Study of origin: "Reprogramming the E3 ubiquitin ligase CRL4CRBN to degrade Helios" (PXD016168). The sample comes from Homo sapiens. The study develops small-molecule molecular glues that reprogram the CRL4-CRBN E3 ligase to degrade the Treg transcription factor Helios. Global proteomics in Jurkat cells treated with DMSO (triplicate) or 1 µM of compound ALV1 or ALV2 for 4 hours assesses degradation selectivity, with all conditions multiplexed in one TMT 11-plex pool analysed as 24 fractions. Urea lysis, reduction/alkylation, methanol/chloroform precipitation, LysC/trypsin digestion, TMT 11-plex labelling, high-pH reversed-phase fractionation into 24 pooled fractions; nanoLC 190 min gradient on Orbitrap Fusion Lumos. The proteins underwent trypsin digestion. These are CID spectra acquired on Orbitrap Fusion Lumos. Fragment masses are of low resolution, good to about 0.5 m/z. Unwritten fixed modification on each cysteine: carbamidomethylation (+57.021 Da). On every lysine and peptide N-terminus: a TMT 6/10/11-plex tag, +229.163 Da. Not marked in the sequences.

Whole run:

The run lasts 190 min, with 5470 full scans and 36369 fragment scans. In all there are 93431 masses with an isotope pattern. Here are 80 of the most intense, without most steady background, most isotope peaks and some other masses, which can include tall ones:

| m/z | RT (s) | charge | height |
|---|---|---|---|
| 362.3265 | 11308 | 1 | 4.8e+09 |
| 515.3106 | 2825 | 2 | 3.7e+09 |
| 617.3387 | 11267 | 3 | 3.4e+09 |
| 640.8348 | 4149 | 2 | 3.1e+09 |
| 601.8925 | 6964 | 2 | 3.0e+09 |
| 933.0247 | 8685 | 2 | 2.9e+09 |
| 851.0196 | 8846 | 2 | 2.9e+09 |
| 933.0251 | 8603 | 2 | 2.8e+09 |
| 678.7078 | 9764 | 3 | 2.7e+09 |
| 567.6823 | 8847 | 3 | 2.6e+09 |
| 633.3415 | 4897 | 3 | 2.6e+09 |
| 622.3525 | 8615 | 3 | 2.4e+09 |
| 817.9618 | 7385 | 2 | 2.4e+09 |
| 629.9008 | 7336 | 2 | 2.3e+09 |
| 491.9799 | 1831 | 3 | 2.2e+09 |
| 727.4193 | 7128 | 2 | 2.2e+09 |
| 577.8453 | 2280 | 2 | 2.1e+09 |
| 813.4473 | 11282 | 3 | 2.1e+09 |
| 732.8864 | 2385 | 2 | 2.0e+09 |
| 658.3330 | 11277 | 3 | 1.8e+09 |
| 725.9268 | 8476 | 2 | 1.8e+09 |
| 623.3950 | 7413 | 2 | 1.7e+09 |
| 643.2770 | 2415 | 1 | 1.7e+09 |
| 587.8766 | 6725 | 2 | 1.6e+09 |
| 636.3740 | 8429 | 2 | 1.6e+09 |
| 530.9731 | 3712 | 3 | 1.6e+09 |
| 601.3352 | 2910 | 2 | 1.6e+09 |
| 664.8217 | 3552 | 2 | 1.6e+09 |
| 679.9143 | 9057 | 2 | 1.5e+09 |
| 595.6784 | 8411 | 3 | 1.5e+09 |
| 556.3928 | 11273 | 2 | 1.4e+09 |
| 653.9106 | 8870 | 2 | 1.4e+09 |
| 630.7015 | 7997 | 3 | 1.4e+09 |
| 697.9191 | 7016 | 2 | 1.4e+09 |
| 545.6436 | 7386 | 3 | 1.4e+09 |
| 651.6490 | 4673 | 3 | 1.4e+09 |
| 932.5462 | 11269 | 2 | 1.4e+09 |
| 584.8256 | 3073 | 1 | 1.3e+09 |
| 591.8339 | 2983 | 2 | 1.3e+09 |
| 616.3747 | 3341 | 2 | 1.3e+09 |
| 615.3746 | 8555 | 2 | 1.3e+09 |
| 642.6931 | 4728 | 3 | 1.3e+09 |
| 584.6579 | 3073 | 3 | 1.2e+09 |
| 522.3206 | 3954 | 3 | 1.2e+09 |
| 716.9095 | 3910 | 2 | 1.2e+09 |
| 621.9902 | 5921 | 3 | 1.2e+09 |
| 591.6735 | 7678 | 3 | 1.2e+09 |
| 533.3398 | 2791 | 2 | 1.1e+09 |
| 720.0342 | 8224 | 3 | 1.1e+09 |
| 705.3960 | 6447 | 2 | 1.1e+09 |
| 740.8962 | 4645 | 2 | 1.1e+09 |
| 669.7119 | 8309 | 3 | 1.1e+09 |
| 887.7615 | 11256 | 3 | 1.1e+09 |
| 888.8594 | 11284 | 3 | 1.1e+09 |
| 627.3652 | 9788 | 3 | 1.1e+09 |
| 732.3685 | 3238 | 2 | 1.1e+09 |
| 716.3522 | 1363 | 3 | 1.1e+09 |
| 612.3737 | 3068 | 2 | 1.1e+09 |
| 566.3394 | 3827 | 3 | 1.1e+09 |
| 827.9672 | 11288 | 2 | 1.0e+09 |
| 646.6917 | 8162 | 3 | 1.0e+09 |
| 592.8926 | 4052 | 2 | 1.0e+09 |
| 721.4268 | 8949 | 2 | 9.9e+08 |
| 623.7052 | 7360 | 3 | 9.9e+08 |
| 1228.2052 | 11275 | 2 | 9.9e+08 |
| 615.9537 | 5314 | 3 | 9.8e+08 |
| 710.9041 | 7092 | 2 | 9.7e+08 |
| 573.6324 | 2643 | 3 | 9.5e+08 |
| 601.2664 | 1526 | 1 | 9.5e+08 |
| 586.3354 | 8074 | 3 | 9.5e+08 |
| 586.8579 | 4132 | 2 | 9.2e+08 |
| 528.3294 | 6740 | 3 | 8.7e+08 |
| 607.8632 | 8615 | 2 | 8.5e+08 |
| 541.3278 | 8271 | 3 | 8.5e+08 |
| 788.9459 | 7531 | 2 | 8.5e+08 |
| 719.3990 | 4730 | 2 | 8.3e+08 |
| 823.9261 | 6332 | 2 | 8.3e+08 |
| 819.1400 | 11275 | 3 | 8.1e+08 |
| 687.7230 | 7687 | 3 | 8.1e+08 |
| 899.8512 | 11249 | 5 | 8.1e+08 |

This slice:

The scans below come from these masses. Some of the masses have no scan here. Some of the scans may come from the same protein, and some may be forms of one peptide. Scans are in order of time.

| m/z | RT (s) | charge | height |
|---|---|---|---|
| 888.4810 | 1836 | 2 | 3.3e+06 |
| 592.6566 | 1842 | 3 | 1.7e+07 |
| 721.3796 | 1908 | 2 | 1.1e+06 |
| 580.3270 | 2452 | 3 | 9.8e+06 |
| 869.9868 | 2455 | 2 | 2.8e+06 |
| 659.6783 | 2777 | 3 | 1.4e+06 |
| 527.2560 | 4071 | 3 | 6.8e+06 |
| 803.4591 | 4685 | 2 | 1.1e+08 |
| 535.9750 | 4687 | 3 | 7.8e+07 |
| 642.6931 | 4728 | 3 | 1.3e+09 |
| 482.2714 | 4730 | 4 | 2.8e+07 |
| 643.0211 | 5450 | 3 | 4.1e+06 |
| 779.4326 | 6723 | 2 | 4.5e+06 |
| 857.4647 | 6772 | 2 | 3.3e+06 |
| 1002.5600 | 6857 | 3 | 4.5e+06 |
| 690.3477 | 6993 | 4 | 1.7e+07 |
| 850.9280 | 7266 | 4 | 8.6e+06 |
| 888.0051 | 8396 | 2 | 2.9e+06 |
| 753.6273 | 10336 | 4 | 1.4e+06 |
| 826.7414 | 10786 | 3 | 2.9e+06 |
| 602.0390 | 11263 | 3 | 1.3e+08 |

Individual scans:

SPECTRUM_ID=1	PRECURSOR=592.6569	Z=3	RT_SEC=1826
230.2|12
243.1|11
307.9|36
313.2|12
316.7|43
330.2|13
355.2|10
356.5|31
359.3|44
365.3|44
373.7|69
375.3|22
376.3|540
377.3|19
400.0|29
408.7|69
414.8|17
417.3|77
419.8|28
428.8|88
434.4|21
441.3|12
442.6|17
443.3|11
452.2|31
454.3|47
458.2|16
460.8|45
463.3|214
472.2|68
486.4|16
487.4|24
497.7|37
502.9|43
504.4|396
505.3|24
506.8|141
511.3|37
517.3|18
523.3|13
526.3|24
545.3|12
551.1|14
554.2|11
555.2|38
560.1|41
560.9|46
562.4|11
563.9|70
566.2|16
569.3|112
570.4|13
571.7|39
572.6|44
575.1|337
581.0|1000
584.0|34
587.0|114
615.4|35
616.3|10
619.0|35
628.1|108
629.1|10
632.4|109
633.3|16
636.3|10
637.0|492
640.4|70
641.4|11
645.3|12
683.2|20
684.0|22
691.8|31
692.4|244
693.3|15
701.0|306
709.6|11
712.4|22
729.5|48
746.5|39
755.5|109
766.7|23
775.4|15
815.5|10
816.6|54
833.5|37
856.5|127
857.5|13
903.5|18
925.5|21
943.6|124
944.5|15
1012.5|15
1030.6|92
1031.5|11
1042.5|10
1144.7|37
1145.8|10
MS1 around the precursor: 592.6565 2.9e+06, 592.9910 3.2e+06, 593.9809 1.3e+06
Peptide candidates:
1) EPLADTSSNQQK | 99%
Source protein: YLP motif-containing protein 1 (YLPM1, P49750)
Explained peaks:
316.7	y3^2+
373.7	y4^2+
376.3	y1
377.3	y1 M+1
417.3	y5^2+
419.8	b6-H2O^2+
428.8	b6^2+
460.8	y6^2+
463.3	b7-H2O^2+
487.4	y2-NH3
504.4	y2
505.3	y2 M+1
506.8	b8-H2O^2+
511.3	y7^2+
563.9	b9-H2O^2+
569.3	b3 or y8^2+
587.0	precursor-H2O^3+
615.4	y3-NH3
616.3	y3-NH3 M+1
628.1	b10-H2O^2+
632.4	y3
633.3	y3 M+1
637.0	b10^2+
640.4	b4
641.4	b4 M+1
701.0	b11^2+
729.5	y4-NH3
746.5	y4
755.5	b5
833.5	y5
856.5	b6
857.5	b6 M+1
925.5	b7-H2O
943.6	b7
944.5	b7 M+1
1030.6	b8
1031.5	b8 M+1
1144.7	b9
1145.8	b9 M+1

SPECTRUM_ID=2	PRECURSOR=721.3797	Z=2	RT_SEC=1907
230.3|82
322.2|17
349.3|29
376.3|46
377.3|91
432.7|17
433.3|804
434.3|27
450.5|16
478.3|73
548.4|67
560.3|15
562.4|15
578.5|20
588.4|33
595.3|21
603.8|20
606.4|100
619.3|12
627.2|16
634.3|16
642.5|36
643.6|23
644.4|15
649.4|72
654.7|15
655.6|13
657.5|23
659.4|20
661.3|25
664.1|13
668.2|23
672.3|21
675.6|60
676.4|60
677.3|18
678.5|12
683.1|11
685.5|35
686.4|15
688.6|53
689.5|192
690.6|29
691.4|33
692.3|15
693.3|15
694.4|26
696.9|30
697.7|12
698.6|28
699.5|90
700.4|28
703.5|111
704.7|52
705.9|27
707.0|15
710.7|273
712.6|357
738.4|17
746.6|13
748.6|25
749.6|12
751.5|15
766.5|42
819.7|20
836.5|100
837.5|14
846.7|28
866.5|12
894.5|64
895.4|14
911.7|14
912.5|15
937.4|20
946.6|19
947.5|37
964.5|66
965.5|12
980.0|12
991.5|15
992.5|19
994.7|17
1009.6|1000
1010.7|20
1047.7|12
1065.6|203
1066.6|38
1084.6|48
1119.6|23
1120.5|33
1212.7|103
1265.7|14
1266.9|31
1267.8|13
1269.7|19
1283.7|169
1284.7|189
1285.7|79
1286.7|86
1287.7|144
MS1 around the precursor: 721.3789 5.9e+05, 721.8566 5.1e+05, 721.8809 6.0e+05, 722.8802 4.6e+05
Peptide candidates:
1) FTQCQN(+0.98)GK | 99%
Source protein: Structural maintenance of chromosomes protein 2 (SMC2, O95347)
Explained peaks:
349.3	a1
376.3	y1
377.3	b1
433.3	y2
434.3	y2 M+1
478.3	b2
548.4	y3
588.4	b3-H2O
606.4	b3
659.4	y4-NH3
676.4	y4
677.3	y4 M+1
712.6	precursor-H2O^2+
766.5	b4
836.5	y5
837.5	y5 M+1
894.5	b5
895.4	b5 M+1
947.5	y6-NH3
964.5	y6
965.5	y6 M+1
1009.6	b6
1010.7	b6 M+1
1065.6	y7
1066.6	b7

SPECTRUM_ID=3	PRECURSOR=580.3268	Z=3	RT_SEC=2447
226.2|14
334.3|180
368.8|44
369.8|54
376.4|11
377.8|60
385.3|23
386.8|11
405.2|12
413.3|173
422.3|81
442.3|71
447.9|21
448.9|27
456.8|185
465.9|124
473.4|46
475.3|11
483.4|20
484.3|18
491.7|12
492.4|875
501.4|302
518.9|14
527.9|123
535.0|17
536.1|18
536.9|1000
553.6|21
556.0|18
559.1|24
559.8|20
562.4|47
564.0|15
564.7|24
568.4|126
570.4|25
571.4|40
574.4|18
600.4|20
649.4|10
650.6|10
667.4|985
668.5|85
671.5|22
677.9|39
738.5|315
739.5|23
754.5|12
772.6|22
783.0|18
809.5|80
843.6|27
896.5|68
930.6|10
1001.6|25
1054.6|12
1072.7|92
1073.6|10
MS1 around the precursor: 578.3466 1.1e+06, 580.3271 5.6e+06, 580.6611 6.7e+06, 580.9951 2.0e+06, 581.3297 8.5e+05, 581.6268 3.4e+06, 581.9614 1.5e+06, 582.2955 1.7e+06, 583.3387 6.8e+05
Peptide candidates:
1) TAAPTTASAAPQGPLR | 99%
Source protein: E1A-binding protein p400 (EP400, Q96L91)
Explained peaks:
334.3	y6^2+
369.8	y7^2+
385.3	y3
422.3	b7^2+
442.3	y4
448.9	y9^2+
456.8	b8-H2O^2+
465.9	b8^2+
473.4	b3
492.4	b9-H2O^2+
501.4	b9^2+
527.9	b10-H2O^2+
536.9	b10^2+
667.4	y6
668.5	y6 M+1
671.5	b5
677.9	b13^2+
738.5	y7
739.5	y7 M+1
772.6	b6
809.5	y8
843.6	b7
896.5	y9
930.6	b8
1001.6	b9
1072.7	b10
1073.6	b10 M+1

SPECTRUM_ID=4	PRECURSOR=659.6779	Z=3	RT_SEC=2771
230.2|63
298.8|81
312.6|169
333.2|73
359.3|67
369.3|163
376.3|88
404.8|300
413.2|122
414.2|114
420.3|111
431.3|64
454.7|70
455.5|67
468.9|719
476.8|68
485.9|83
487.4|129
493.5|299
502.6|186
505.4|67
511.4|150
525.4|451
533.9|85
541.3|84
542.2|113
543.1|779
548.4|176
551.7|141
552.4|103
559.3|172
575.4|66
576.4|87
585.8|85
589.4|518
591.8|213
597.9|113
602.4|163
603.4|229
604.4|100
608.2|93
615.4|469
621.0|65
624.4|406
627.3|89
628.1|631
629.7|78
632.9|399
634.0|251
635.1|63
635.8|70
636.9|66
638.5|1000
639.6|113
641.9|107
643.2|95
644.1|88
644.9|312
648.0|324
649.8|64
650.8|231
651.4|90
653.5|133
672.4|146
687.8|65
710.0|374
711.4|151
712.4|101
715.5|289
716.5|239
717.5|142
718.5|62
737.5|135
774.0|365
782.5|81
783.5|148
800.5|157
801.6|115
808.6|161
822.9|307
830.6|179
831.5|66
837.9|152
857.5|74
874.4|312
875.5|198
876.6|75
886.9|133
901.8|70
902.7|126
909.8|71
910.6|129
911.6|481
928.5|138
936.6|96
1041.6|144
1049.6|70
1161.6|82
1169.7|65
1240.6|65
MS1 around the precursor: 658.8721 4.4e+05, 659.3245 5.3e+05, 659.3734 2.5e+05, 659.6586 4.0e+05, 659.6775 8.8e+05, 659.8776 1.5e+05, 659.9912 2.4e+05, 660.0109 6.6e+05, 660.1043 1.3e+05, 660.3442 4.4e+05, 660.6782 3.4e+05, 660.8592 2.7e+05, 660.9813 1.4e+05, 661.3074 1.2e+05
Peptide candidates:
1) EQHLAQLQQLQQM(+15.99)H | 99%
Source protein: YLP motif-containing protein 1 (YLPM1, P49750)
Explained peaks:
312.6	b3^2+
359.3	b1
369.3	b4^2+
404.8	b5^2+
413.2	y3-H2O
431.3	y3
468.9	b6^2+
487.4	b2
525.4	b7^2+
541.3	y4-H2O
542.2	y4-NH3
559.3	y4
585.8	y9^2+
589.4	b8^2+
621.0	y10^2+
624.4	b3
653.5	b9^2+
672.4	y5
710.0	b10^2+
737.5	b4
774.0	b11^2+
800.5	y6
808.6	b5
837.9	b12^2+
911.6	b13^2+
928.5	y7
936.6	b6
1041.6	y8
1049.6	b7
1169.7	y9
1240.6	y10

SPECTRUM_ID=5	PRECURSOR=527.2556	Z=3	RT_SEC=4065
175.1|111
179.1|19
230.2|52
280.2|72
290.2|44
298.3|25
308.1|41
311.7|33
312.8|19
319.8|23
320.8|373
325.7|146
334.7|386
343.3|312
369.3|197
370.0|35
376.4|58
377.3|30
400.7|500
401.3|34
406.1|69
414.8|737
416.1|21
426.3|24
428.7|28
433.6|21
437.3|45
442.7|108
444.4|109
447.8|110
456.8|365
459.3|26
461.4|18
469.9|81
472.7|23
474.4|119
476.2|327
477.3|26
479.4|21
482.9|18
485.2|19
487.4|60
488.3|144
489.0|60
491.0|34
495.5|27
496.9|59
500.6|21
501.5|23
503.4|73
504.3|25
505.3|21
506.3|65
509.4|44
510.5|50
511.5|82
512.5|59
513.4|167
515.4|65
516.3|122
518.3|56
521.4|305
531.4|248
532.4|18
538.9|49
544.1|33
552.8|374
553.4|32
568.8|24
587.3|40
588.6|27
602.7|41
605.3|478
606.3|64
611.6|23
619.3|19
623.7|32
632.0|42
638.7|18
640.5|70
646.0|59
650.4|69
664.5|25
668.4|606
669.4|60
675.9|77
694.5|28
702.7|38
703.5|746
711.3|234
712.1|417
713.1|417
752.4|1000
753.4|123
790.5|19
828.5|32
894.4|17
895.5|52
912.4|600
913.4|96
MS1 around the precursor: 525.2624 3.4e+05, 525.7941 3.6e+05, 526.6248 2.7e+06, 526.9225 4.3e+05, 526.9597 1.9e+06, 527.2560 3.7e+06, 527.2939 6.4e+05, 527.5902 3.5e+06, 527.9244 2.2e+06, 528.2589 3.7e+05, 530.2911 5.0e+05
Peptide candidates:
1) LTSHCFEWDR | 99%
Source protein: Disks large-associated protein 5 (DLGAP5, Q15398)
Explained peaks:
175.1	y1
290.2	y2
334.7	b4^2+
343.3	b1
414.8	b5^2+
426.3	b2-H2O
444.4	b2
447.8	y6-H2O^2+
456.8	y6^2+
459.3	y3-NH3
476.2	y3
477.3	y3 M+1
488.3	b6^2+
503.4	a3
513.4	b3-H2O
516.3	y7-H2O^2+
521.4	precursor-H2O^3+
531.4	b3
532.4	b3 M+1
552.8	b7^2+
568.8	y8^2+
587.3	y4-H2O
605.3	y4
606.3	y4 M+1
650.4	b4-H2O
668.4	b4
669.4	b4 M+1
703.5	b9^2+
752.4	y5
753.4	y5 M+1
828.5	b5
912.4	y6
913.4	y6 M+1

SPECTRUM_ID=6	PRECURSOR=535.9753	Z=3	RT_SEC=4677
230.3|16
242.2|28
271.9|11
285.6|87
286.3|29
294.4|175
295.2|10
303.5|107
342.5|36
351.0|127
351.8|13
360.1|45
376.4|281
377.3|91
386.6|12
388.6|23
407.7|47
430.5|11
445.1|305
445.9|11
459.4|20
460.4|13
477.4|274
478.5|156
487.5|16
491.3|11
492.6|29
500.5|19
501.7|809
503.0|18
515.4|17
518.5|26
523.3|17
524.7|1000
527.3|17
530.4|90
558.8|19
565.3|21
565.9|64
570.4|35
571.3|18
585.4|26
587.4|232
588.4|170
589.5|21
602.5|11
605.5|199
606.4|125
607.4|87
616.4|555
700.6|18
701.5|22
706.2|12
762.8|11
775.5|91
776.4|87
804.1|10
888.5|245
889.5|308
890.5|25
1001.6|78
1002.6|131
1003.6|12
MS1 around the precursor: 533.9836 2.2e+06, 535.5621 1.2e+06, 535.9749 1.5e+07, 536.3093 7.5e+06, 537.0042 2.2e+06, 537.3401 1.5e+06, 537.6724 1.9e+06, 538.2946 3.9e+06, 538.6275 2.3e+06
Peptide candidates:
1) TEEADLLQTK | 99%
Source protein: Structural maintenance of chromosomes protein 2 (SMC2, O95347)
Explained peaks:
303.5	y3^2+
376.4	y1
377.3	y1 M+1
388.6	b5^2+
445.1	b6^2+
477.4	y2
492.6	b7-H2O^2+
501.7	b7^2+
530.4	precursor-H2O^3+
587.4	y3-H2O
605.5	y3
701.5	y4-NH3
775.5	b5
888.5	b6
1001.6	b7

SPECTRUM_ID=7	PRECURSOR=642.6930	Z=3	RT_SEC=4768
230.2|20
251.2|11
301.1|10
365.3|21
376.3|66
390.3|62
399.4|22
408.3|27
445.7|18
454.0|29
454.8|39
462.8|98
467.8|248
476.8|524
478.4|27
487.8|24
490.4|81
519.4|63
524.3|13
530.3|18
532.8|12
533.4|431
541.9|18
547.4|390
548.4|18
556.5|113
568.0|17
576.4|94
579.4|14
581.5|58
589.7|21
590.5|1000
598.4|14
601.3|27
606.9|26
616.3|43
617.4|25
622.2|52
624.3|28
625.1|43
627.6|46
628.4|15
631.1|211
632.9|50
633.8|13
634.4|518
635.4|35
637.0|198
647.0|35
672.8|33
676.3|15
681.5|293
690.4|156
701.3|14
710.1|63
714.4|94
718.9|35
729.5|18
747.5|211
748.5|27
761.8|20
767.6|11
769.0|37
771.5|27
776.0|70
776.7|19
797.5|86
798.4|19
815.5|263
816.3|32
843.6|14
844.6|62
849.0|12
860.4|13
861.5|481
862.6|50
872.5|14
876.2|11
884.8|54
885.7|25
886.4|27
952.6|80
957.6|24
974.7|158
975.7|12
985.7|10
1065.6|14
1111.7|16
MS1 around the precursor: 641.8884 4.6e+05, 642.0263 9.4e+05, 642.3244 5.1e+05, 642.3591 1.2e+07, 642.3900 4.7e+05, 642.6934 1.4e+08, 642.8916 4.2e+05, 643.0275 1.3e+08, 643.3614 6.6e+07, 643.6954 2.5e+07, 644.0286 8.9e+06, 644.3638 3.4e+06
Peptide candidates:
1) CPNLTHLNLSGNK | 99%
Source protein: Acidic leucine-rich nuclear phosphoprotein 32 family member A (ANP32A, P39687)
Explained peaks:
376.3	y1
390.3	b1
467.8	b6-H2O^2+
476.8	b6^2+
487.8	y7^2+
490.4	y2
533.4	b7^2+
547.4	y3
548.4	y3 M+1
556.5	y8^2+
590.5	b8^2+
601.3	b3
606.9	y9^2+
634.4	y4
635.4	y4 M+1
637.0	precursor-H2O^3+
647.0	b9^2+
681.5	b10-H2O^2+
690.4	b10^2+
714.4	b4
718.9	b11^2+
747.5	y5
748.5	y5 M+1
769.0	y12^2+
776.0	b12^2+
797.5	b5-H2O
798.4	b5-H2O M+1
815.5	b5
816.3	b5 M+1
844.6	y6-NH3
861.5	y6
862.6	y6 M+1
952.6	b6
957.6	y7-NH3
974.7	y7
975.7	y7 M+1
1065.6	b7
1111.7	y8

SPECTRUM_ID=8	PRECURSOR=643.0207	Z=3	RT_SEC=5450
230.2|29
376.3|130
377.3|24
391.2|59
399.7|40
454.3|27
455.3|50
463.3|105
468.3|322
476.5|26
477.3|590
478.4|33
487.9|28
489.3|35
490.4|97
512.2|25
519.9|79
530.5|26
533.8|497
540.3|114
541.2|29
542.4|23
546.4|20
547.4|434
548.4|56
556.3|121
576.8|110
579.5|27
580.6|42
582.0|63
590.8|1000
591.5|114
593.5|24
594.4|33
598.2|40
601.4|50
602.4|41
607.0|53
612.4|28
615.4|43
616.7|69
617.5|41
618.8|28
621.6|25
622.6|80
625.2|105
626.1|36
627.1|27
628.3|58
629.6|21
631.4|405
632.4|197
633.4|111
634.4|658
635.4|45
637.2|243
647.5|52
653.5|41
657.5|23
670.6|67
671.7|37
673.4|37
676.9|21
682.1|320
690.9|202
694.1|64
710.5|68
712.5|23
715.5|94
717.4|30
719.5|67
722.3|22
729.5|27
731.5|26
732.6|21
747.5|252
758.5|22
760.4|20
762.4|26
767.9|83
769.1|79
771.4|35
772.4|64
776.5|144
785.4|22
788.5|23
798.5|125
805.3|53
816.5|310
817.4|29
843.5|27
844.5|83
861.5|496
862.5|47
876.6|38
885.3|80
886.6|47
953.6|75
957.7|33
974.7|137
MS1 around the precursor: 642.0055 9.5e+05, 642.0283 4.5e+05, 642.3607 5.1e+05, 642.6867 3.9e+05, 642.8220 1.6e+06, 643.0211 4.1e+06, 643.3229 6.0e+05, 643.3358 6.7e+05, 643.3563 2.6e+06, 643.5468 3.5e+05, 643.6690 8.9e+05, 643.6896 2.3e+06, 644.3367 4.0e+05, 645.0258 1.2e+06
Compared with scan 7, this peptide measures about 0.98 Da heavier. Shared peaks include that scan's y1, y2, y3, y4, y5, y6, y7 and y8^2+.
Peptide candidates:
1) CPN(+0.98)LTHLNLSGNK | 95%
Source protein: Acidic leucine-rich nuclear phosphoprotein 32 family member A (ANP32A, P39687)
Explained peaks:
376.3	y1
377.3	y1 M+1
468.3	b6-H2O^2+
477.3	b6^2+
490.4	y2
533.8	b7^2+
547.4	y3
548.4	y3 M+1
556.3	y8^2+
590.8	b8^2+
634.4	y4
635.4	y4 M+1
637.2	precursor-H2O^3+
682.1	b10-H2O^2+
690.9	b10^2+
715.5	b4
729.5	y5-H2O
747.5	y5
776.5	b12^2+
798.5	b5-H2O
816.5	b5
817.4	b5 M+1
844.5	y6-NH3
861.5	y6
862.5	y6 M+1
953.6	b6
974.7	y7

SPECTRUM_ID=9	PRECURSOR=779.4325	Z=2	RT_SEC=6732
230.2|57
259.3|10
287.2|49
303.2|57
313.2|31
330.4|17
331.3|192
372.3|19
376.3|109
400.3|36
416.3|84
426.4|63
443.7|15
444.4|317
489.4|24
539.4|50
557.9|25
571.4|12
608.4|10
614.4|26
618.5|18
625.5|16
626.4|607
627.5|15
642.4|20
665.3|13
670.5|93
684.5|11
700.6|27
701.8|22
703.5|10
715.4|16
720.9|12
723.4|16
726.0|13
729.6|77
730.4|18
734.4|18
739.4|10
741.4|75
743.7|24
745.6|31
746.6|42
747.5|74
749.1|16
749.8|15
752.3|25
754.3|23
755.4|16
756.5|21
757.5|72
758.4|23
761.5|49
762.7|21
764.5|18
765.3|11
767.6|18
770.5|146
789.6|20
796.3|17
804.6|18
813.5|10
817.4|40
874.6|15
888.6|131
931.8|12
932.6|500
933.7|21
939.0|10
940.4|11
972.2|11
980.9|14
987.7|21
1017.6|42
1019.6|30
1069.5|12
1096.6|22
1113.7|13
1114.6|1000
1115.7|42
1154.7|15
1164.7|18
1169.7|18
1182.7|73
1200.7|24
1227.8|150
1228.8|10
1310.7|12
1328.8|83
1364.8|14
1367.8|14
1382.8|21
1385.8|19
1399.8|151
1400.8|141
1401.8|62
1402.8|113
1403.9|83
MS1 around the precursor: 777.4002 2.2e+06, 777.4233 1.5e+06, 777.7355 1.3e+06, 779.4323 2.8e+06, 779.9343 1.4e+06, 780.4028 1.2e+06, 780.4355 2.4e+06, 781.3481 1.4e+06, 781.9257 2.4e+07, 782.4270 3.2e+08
Peptide candidates:
1) TLPEFDSYK | 99%
Source protein: Calcineurin-binding protein cabin-1 (CABIN1, Q9Y6J0)
Explained peaks:
303.2	a1
331.3	b1
376.3	y1
416.3	a2
426.4	b2-H2O
444.4	b2
539.4	y2
557.9	y7^2+
614.4	y8^2+
626.4	y3
627.5	y3 M+1
670.5	b4
741.4	y4
770.5	precursor-H2O^2+
817.4	b5
888.6	y5
932.6	b6
933.7	b6 M+1
1017.6	y6
1019.6	b7
1096.6	y7-H2O
1114.6	y7
1115.7	y7 M+1
1182.7	b8
1227.8	y8
1228.8	y8 M+1

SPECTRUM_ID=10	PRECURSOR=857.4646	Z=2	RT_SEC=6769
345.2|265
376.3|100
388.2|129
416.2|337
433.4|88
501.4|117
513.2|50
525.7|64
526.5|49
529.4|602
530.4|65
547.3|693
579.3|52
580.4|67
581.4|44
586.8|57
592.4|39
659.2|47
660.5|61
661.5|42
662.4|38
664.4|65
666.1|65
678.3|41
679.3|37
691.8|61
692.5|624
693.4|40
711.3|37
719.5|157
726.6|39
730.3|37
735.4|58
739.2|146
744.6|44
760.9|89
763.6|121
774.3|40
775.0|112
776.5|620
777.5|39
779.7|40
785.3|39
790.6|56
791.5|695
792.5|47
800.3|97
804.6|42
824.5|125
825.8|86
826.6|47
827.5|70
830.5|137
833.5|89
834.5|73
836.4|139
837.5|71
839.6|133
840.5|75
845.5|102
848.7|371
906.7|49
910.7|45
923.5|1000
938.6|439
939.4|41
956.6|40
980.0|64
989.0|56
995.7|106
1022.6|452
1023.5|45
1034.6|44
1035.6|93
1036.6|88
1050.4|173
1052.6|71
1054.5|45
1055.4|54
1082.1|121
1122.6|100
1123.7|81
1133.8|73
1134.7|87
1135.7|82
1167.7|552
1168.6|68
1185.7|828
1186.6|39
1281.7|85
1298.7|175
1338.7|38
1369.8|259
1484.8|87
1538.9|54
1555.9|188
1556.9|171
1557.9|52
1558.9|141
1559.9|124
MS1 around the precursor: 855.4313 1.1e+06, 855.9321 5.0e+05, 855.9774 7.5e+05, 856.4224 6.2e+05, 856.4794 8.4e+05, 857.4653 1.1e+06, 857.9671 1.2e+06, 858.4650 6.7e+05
Peptide candidates:
1) DAIYVFGGDNGK | 99%
Source protein: Leucine-zipper-like transcriptional regulator 1 (LZTR1, Q8N653)
Explained peaks:
345.2	b1
376.3	y1
388.2	a2
416.2	b2
433.4	y2
501.4	a3
529.4	b3
547.3	y3
662.4	y4
664.4	a4
692.5	b4
693.4	b4 M+1
719.5	y5
763.6	a5
776.5	y6
777.5	y6 M+1
791.5	b5
792.5	b5 M+1
848.7	precursor-H2O^2+
923.5	y7
938.6	b6
939.4	b6 M+1
995.7	b7
1022.6	y8
1023.5	y8 M+1
1034.6	b8-H2O
1052.6	b8
1167.7	b9
1185.7	y9
1186.6	y9 M+1
1281.7	b10
1298.7	y10
1338.7	b11
1369.8	y11

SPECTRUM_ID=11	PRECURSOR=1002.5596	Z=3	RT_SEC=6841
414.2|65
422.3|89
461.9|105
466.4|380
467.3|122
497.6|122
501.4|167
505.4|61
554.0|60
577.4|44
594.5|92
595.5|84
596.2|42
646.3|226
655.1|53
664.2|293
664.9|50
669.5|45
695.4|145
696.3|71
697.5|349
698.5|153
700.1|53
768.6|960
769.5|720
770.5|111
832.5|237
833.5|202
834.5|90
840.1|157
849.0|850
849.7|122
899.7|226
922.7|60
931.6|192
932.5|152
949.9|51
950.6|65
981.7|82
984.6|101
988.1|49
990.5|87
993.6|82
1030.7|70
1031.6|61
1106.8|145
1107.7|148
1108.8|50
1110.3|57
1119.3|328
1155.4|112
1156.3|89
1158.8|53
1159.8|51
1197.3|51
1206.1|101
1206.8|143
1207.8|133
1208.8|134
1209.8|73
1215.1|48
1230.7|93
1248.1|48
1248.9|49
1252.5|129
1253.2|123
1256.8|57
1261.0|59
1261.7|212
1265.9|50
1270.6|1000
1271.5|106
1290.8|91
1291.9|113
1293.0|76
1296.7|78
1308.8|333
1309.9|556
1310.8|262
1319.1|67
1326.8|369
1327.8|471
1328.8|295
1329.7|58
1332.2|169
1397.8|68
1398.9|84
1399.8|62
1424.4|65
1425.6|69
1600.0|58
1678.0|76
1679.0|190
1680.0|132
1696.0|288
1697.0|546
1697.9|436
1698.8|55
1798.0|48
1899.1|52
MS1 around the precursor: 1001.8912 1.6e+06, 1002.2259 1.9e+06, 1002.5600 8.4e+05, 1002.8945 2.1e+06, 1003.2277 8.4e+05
Peptide candidates:
1) LASPVAPGALTTPGGSAPAQ(+0.98)VVHTQPPPR as its M+1 isotope | 80%
2) LASPVAPGALTTPGGSAPAQVVHTQ(+0.98)PPPR as its M+1 isotope | 10%
Source protein: E1A-binding protein p400 (EP400, Q96L91)
Explained peaks under the best match:
414.2	b2
461.9	b8^2+
466.4	y4
467.3	y4 M+1
497.6	b9^2+
501.4	b3
577.4	y5-NH3
594.5	y5
669.5	a5
695.4	y6
696.3	y6 M+1
697.5	b5
698.5	b5 M+1
700.1	y13^2+
768.6	b6
832.5	y7
849.0	y17^2+
899.7	y18^2+
922.7	b8
931.6	y8
988.1	b20^2+
993.6	b9
1030.7	y9
1106.8	b10
1110.3	y23-H2O^2+
1119.3	y23^2+
1197.3	b24-H2O^2+
1206.1	b24^2+
1230.7	y11
1270.6	b25^2+
1290.8	b12-H2O
1308.8	b12
1309.9	b26-H2O^2+ or y12-H2O
1319.1	b26^2+
1327.8	y12
1328.8	y12 M+1
1398.9	y13
1399.8	y13 M+1
1600.0	y16
1678.0	b17
1697.0	y17
1697.9	y17 M+1
1798.0	y18
1899.1	y19

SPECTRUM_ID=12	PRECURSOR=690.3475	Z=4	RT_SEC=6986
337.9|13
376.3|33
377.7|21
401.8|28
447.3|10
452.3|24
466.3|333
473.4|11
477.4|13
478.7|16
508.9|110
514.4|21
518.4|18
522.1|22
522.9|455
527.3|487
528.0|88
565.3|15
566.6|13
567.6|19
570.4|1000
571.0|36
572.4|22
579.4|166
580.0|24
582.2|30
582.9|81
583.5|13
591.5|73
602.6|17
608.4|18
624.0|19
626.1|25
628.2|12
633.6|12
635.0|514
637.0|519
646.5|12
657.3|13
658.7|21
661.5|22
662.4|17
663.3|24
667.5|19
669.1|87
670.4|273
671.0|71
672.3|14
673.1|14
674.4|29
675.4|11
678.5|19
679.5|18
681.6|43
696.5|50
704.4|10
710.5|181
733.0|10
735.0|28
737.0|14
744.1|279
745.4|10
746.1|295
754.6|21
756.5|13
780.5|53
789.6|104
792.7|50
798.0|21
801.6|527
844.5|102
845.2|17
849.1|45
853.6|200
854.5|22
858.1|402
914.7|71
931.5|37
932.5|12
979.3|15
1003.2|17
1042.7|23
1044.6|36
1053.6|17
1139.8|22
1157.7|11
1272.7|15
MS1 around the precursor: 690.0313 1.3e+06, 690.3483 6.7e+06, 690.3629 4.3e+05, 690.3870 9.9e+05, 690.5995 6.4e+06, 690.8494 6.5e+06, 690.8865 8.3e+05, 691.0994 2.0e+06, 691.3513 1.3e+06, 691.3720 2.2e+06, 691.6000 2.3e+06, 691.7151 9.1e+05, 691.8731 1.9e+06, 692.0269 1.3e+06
Peptide candidates:
1) HFCQEILDFASQPSDSPGHK | 99%
Source protein: Trafficking protein particle complex subunit 10 (TRAPPC10, P48553)
Explained peaks:
376.3	y1
401.8	b4^2+
466.3	b5^2+
514.4	b2
522.9	b6^2+
527.3	y8^2+
570.4	y3
579.4	b7^2+
591.5	y9^2+
635.0	y10^2+
637.0	b8^2+
670.4	y11^2+
674.4	b3
675.4	b3 M+1
710.5	b9^2+
744.1	y12^2+
746.1	b10^2+
754.6	y5
780.5	b11-H2O^2+
789.6	b11^2+
801.6	y13^2+
844.5	b12-H2O^2+
853.6	b12^2+
858.1	y14^2+
914.7	y15^2+
931.5	b5
932.5	b5 M+1
1044.6	b6

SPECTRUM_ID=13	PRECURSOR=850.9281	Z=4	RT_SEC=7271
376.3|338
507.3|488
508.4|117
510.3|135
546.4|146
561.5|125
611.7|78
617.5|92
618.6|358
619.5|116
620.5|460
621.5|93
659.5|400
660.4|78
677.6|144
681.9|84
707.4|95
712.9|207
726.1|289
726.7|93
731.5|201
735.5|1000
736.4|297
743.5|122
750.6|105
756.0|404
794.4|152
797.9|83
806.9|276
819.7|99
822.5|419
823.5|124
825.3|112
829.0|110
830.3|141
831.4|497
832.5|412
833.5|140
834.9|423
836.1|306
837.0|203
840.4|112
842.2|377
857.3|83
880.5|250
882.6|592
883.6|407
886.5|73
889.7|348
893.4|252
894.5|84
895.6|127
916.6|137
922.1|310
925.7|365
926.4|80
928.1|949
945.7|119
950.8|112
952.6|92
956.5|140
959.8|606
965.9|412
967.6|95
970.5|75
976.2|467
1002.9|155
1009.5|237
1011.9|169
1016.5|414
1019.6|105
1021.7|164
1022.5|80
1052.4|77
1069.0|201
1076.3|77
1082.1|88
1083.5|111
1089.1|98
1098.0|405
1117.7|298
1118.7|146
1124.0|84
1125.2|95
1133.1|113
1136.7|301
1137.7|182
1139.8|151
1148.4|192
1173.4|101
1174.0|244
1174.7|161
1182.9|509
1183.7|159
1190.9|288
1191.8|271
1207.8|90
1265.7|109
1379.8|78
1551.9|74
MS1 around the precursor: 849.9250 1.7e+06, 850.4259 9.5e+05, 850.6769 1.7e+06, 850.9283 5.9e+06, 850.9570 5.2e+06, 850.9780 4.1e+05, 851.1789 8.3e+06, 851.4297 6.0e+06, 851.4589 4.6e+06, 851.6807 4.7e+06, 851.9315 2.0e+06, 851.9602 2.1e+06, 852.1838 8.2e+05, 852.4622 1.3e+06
Peptide candidates:
1) TSQIYAQDENATHTQLYTSHFDLMK | 99%
Source protein: E1A-binding protein p400 (EP400, Q96L91)
Explained peaks:
376.3	y1
507.3	y2
508.4	y2 M+1
546.4	b3
620.5	y3
621.5	y3 M+1
659.5	b4
660.4	b4 M+1
735.5	y4
736.4	y4 M+1
756.0	y17^3+
794.4	y18^3+ or a5
822.5	b5
823.5	b5 M+1
857.3	y12^2+
882.6	y5
883.6	y5 M+1
886.5	b14-H2O^2+
889.7	b21^3+
893.4	b6
894.5	b6 M+1
895.6	b14^2+
925.7	y13^2+
928.1	b22^3+
959.8	b15^2+
965.9	b23^3+
976.2	y14^2+
1019.6	y6
1021.7	b7
1022.5	b7 M+1
1069.0	y16^2+
1098.0	b17^2+
1133.1	y17^2+
1136.7	b8
1137.7	b8 M+1
1190.9	y18^2+
1207.8	y8
1265.7	b9
1379.8	b10
1551.9	b12

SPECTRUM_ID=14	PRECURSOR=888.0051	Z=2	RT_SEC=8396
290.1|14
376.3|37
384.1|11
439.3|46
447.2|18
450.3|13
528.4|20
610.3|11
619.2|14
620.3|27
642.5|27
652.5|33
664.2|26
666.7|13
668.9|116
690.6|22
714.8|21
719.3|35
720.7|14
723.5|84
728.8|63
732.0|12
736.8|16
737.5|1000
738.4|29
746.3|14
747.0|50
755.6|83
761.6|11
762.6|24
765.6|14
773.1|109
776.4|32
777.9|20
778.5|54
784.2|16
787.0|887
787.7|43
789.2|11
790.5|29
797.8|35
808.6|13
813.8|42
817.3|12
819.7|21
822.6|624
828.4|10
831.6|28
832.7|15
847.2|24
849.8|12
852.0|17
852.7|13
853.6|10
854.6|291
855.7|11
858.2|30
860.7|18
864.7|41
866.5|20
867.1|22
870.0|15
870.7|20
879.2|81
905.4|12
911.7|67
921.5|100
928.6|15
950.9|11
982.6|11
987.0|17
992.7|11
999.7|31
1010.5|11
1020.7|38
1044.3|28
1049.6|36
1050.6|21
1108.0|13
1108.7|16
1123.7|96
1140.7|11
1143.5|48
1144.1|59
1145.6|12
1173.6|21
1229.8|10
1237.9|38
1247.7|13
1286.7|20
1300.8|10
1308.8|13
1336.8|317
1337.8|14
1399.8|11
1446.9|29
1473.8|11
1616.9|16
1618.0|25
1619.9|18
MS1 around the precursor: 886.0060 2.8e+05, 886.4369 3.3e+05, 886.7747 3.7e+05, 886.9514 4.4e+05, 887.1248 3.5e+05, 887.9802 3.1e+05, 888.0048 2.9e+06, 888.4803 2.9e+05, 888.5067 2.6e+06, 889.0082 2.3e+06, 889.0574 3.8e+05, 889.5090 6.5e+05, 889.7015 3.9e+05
Peptide candidates:
1) VAQNLVGPDNVHVAL | 99%
Source protein: Structural maintenance of chromosomes protein 2 (SMC2, O95347)
Explained peaks:
439.3	y4
528.4	b3
642.5	b4
652.5	y6
737.5	b5-H2O or b12^2+
755.6	b5
787.0	b13^2+
822.6	b14^2+
854.6	b6
855.7	b6 M+1
864.7	y8
879.2	precursor-H2O^2+
911.7	b7
921.5	y9
1020.7	y10
1123.7	b9
1237.9	b10
1336.8	b11
1337.8	b11 M+1
1446.9	y14

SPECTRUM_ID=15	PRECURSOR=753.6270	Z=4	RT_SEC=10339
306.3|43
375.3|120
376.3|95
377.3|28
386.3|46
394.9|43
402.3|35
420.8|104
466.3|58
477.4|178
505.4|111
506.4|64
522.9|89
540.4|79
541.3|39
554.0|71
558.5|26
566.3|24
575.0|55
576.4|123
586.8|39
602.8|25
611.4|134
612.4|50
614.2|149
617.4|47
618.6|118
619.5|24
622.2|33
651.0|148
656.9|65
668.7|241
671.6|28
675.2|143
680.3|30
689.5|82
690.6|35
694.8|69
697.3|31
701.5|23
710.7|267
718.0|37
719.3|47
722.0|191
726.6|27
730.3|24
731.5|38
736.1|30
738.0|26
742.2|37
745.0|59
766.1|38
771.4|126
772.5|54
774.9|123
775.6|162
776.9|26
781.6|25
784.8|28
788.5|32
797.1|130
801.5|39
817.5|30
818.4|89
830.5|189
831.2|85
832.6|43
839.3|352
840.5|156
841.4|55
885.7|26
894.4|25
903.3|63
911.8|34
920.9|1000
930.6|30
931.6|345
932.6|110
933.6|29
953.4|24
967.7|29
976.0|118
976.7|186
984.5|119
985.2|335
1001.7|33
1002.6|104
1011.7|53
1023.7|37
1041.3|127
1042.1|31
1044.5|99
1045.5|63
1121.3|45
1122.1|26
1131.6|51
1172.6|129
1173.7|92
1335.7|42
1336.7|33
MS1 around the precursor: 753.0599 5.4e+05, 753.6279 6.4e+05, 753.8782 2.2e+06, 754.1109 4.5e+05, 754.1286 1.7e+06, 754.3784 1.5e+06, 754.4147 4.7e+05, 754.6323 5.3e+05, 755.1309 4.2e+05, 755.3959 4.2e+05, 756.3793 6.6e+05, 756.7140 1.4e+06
Peptide candidates:
1) FYACCLQYQEALSHPLALHLNPH | 99%
Source protein: Nuclear pore complex protein Nup160 (NUP160, Q12769)
Explained peaks:
522.9	b6^2+
540.4	b2
611.4	b3
612.4	b3 M+1
614.2	y16^3+
617.4	y5
618.6	y11^2+
675.2	y12^2+
710.7	y13^2+
771.4	b4
772.5	b4 M+1
774.9	y14^2+
797.1	b10^2+
801.5	y7
839.3	y15^2+
920.9	y16^2+ or b21^3+
931.6	b5
984.5	y17^2+
1011.7	y9
1041.3	y18^2+
1044.5	b6
1045.5	b6 M+1
1121.3	y19^2+
1172.6	b7
1173.7	b7 M+1
1335.7	b8
1336.7	b8 M+1

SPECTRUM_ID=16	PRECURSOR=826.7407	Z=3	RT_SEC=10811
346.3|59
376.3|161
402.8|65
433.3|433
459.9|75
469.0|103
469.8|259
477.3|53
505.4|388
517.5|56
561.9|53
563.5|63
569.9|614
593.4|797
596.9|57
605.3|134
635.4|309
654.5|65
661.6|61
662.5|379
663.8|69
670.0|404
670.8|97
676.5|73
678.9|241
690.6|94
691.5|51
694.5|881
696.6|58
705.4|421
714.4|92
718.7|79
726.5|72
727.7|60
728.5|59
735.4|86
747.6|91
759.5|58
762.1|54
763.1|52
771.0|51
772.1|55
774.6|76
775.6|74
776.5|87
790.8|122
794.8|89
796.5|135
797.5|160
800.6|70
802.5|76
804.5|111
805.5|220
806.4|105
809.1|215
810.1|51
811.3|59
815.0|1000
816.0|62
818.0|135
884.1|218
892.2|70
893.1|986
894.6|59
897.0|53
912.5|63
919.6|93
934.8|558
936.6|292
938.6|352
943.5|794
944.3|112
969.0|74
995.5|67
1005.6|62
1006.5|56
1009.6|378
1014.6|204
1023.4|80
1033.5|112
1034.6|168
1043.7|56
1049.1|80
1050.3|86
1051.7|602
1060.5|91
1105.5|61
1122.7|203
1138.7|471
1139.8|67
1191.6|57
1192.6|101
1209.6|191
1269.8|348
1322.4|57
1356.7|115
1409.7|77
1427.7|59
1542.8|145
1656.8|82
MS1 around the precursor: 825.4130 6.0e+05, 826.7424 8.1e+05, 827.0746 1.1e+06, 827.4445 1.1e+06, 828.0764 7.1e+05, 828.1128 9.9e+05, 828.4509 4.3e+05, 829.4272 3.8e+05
Peptide candidates:
1) GFEVYLAEMSADNQTCGK | 99%
Source protein: YLP motif-containing protein 1 (YLPM1, P49750)
Explained peaks:
376.3	y1
433.3	y2
469.0	y6^2+
469.8	b6^2+
505.4	b7^2+
561.9	y8^2+
563.5	b3
569.9	b8^2+
593.4	y3
605.3	y9^2+
635.4	b9^2+
662.5	b4
670.0	b10-H2O^2+
676.5	y4-H2O
678.9	b10^2+
694.5	y4
705.4	b11-H2O^2+
714.4	b11^2+
726.5	y11-H2O^2+
735.4	y11^2+
771.0	y12^2+
772.1	b12^2+
797.5	a5
804.5	y5-H2O
805.5	y5-NH3
806.4	y5-NH3 M+1
884.1	b14-H2O^2+
893.1	b14^2+
919.6	y6-NH3
936.6	y6
938.6	b6
943.5	b15^2+
1009.6	b7
1023.4	y16^2+ or b16^2+
1033.5	y7-H2O
1034.6	y7-NH3
1051.7	y7
1122.7	y8
1138.7	b8
1139.8	b8 M+1
1191.6	y9-H2O
1192.6	y9-NH3
1209.6	y9
1269.8	b9
1356.7	b10
1409.7	b11-H2O
1427.7	b11
1542.8	b12
1656.8	b13

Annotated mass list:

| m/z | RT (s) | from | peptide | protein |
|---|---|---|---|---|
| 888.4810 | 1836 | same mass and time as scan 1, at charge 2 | EPLADTSSNQQK | YLPM1 |
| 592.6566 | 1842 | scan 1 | EPLADTSSNQQK | YLPM1 |
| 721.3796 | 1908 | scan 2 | FTQCQN(+0.98)GK | SMC2 |
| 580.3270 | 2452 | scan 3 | TAAPTTASAAPQGPLR | EP400 |
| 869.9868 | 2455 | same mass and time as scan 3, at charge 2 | TAAPTTASAAPQGPLR | EP400 |
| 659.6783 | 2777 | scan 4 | EQHLAQLQQLQQM(+15.99)H | YLPM1 |
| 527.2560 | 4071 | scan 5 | LTSHCFEWDR | DLGAP5 |
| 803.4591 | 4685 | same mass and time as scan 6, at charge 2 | TEEADLLQTK | SMC2 |
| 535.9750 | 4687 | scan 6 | TEEADLLQTK | SMC2 |
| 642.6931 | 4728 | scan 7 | CPNLTHLNLSGNK | ANP32A |
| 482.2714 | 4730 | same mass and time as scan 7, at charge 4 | CPNLTHLNLSGNK | ANP32A |
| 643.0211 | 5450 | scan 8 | CPN(+0.98)LTHLNLSGNK | ANP32A |
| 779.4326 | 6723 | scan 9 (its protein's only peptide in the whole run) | TLPEFDSYK | CABIN1 (rests on one peptide) |
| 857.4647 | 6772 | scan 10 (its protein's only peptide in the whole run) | DAIYVFGGDNGK | LZTR1 (rests on one peptide) |
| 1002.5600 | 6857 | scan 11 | LASPVAPGALTTPGGSAPAQ(+0.98)VVHTQPPPR as its M+1 isotope (uncertain) | EP400 |
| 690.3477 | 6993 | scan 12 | HFCQEILDFASQPSDSPGHK | TRAPPC10 |
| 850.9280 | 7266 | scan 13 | TSQIYAQDENATHTQLYTSHFDLMK | EP400 |
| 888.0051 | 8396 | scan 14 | VAQNLVGPDNVHVAL | SMC2 |
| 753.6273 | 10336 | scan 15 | FYACCLQYQEALSHPLALHLNPH | NUP160 |
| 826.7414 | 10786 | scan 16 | GFEVYLAEMSADNQTCGK | YLPM1 |
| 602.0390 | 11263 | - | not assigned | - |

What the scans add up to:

- Scans 1, 4 and 16: 3 peptides of YLP motif-containing protein 1 (YLPM1, P49750). These scans cover residues 55-68, 864-875 and 1952-1969 of its 2146 residues.
- Scans 2, 6 and 14: 3 peptides of Structural maintenance of chromosomes protein 2 (SMC2, O95347). These scans cover residues 593-607, 723-732 and 1171-1178 of its 1197 residues.
- Scans 3, 11 and 13: 3 peptides of E1A-binding protein p400 (EP400, Q96L91). These scans cover residues 1488-1503, 2445-2469 and 2654-2682 of its 3159 residues.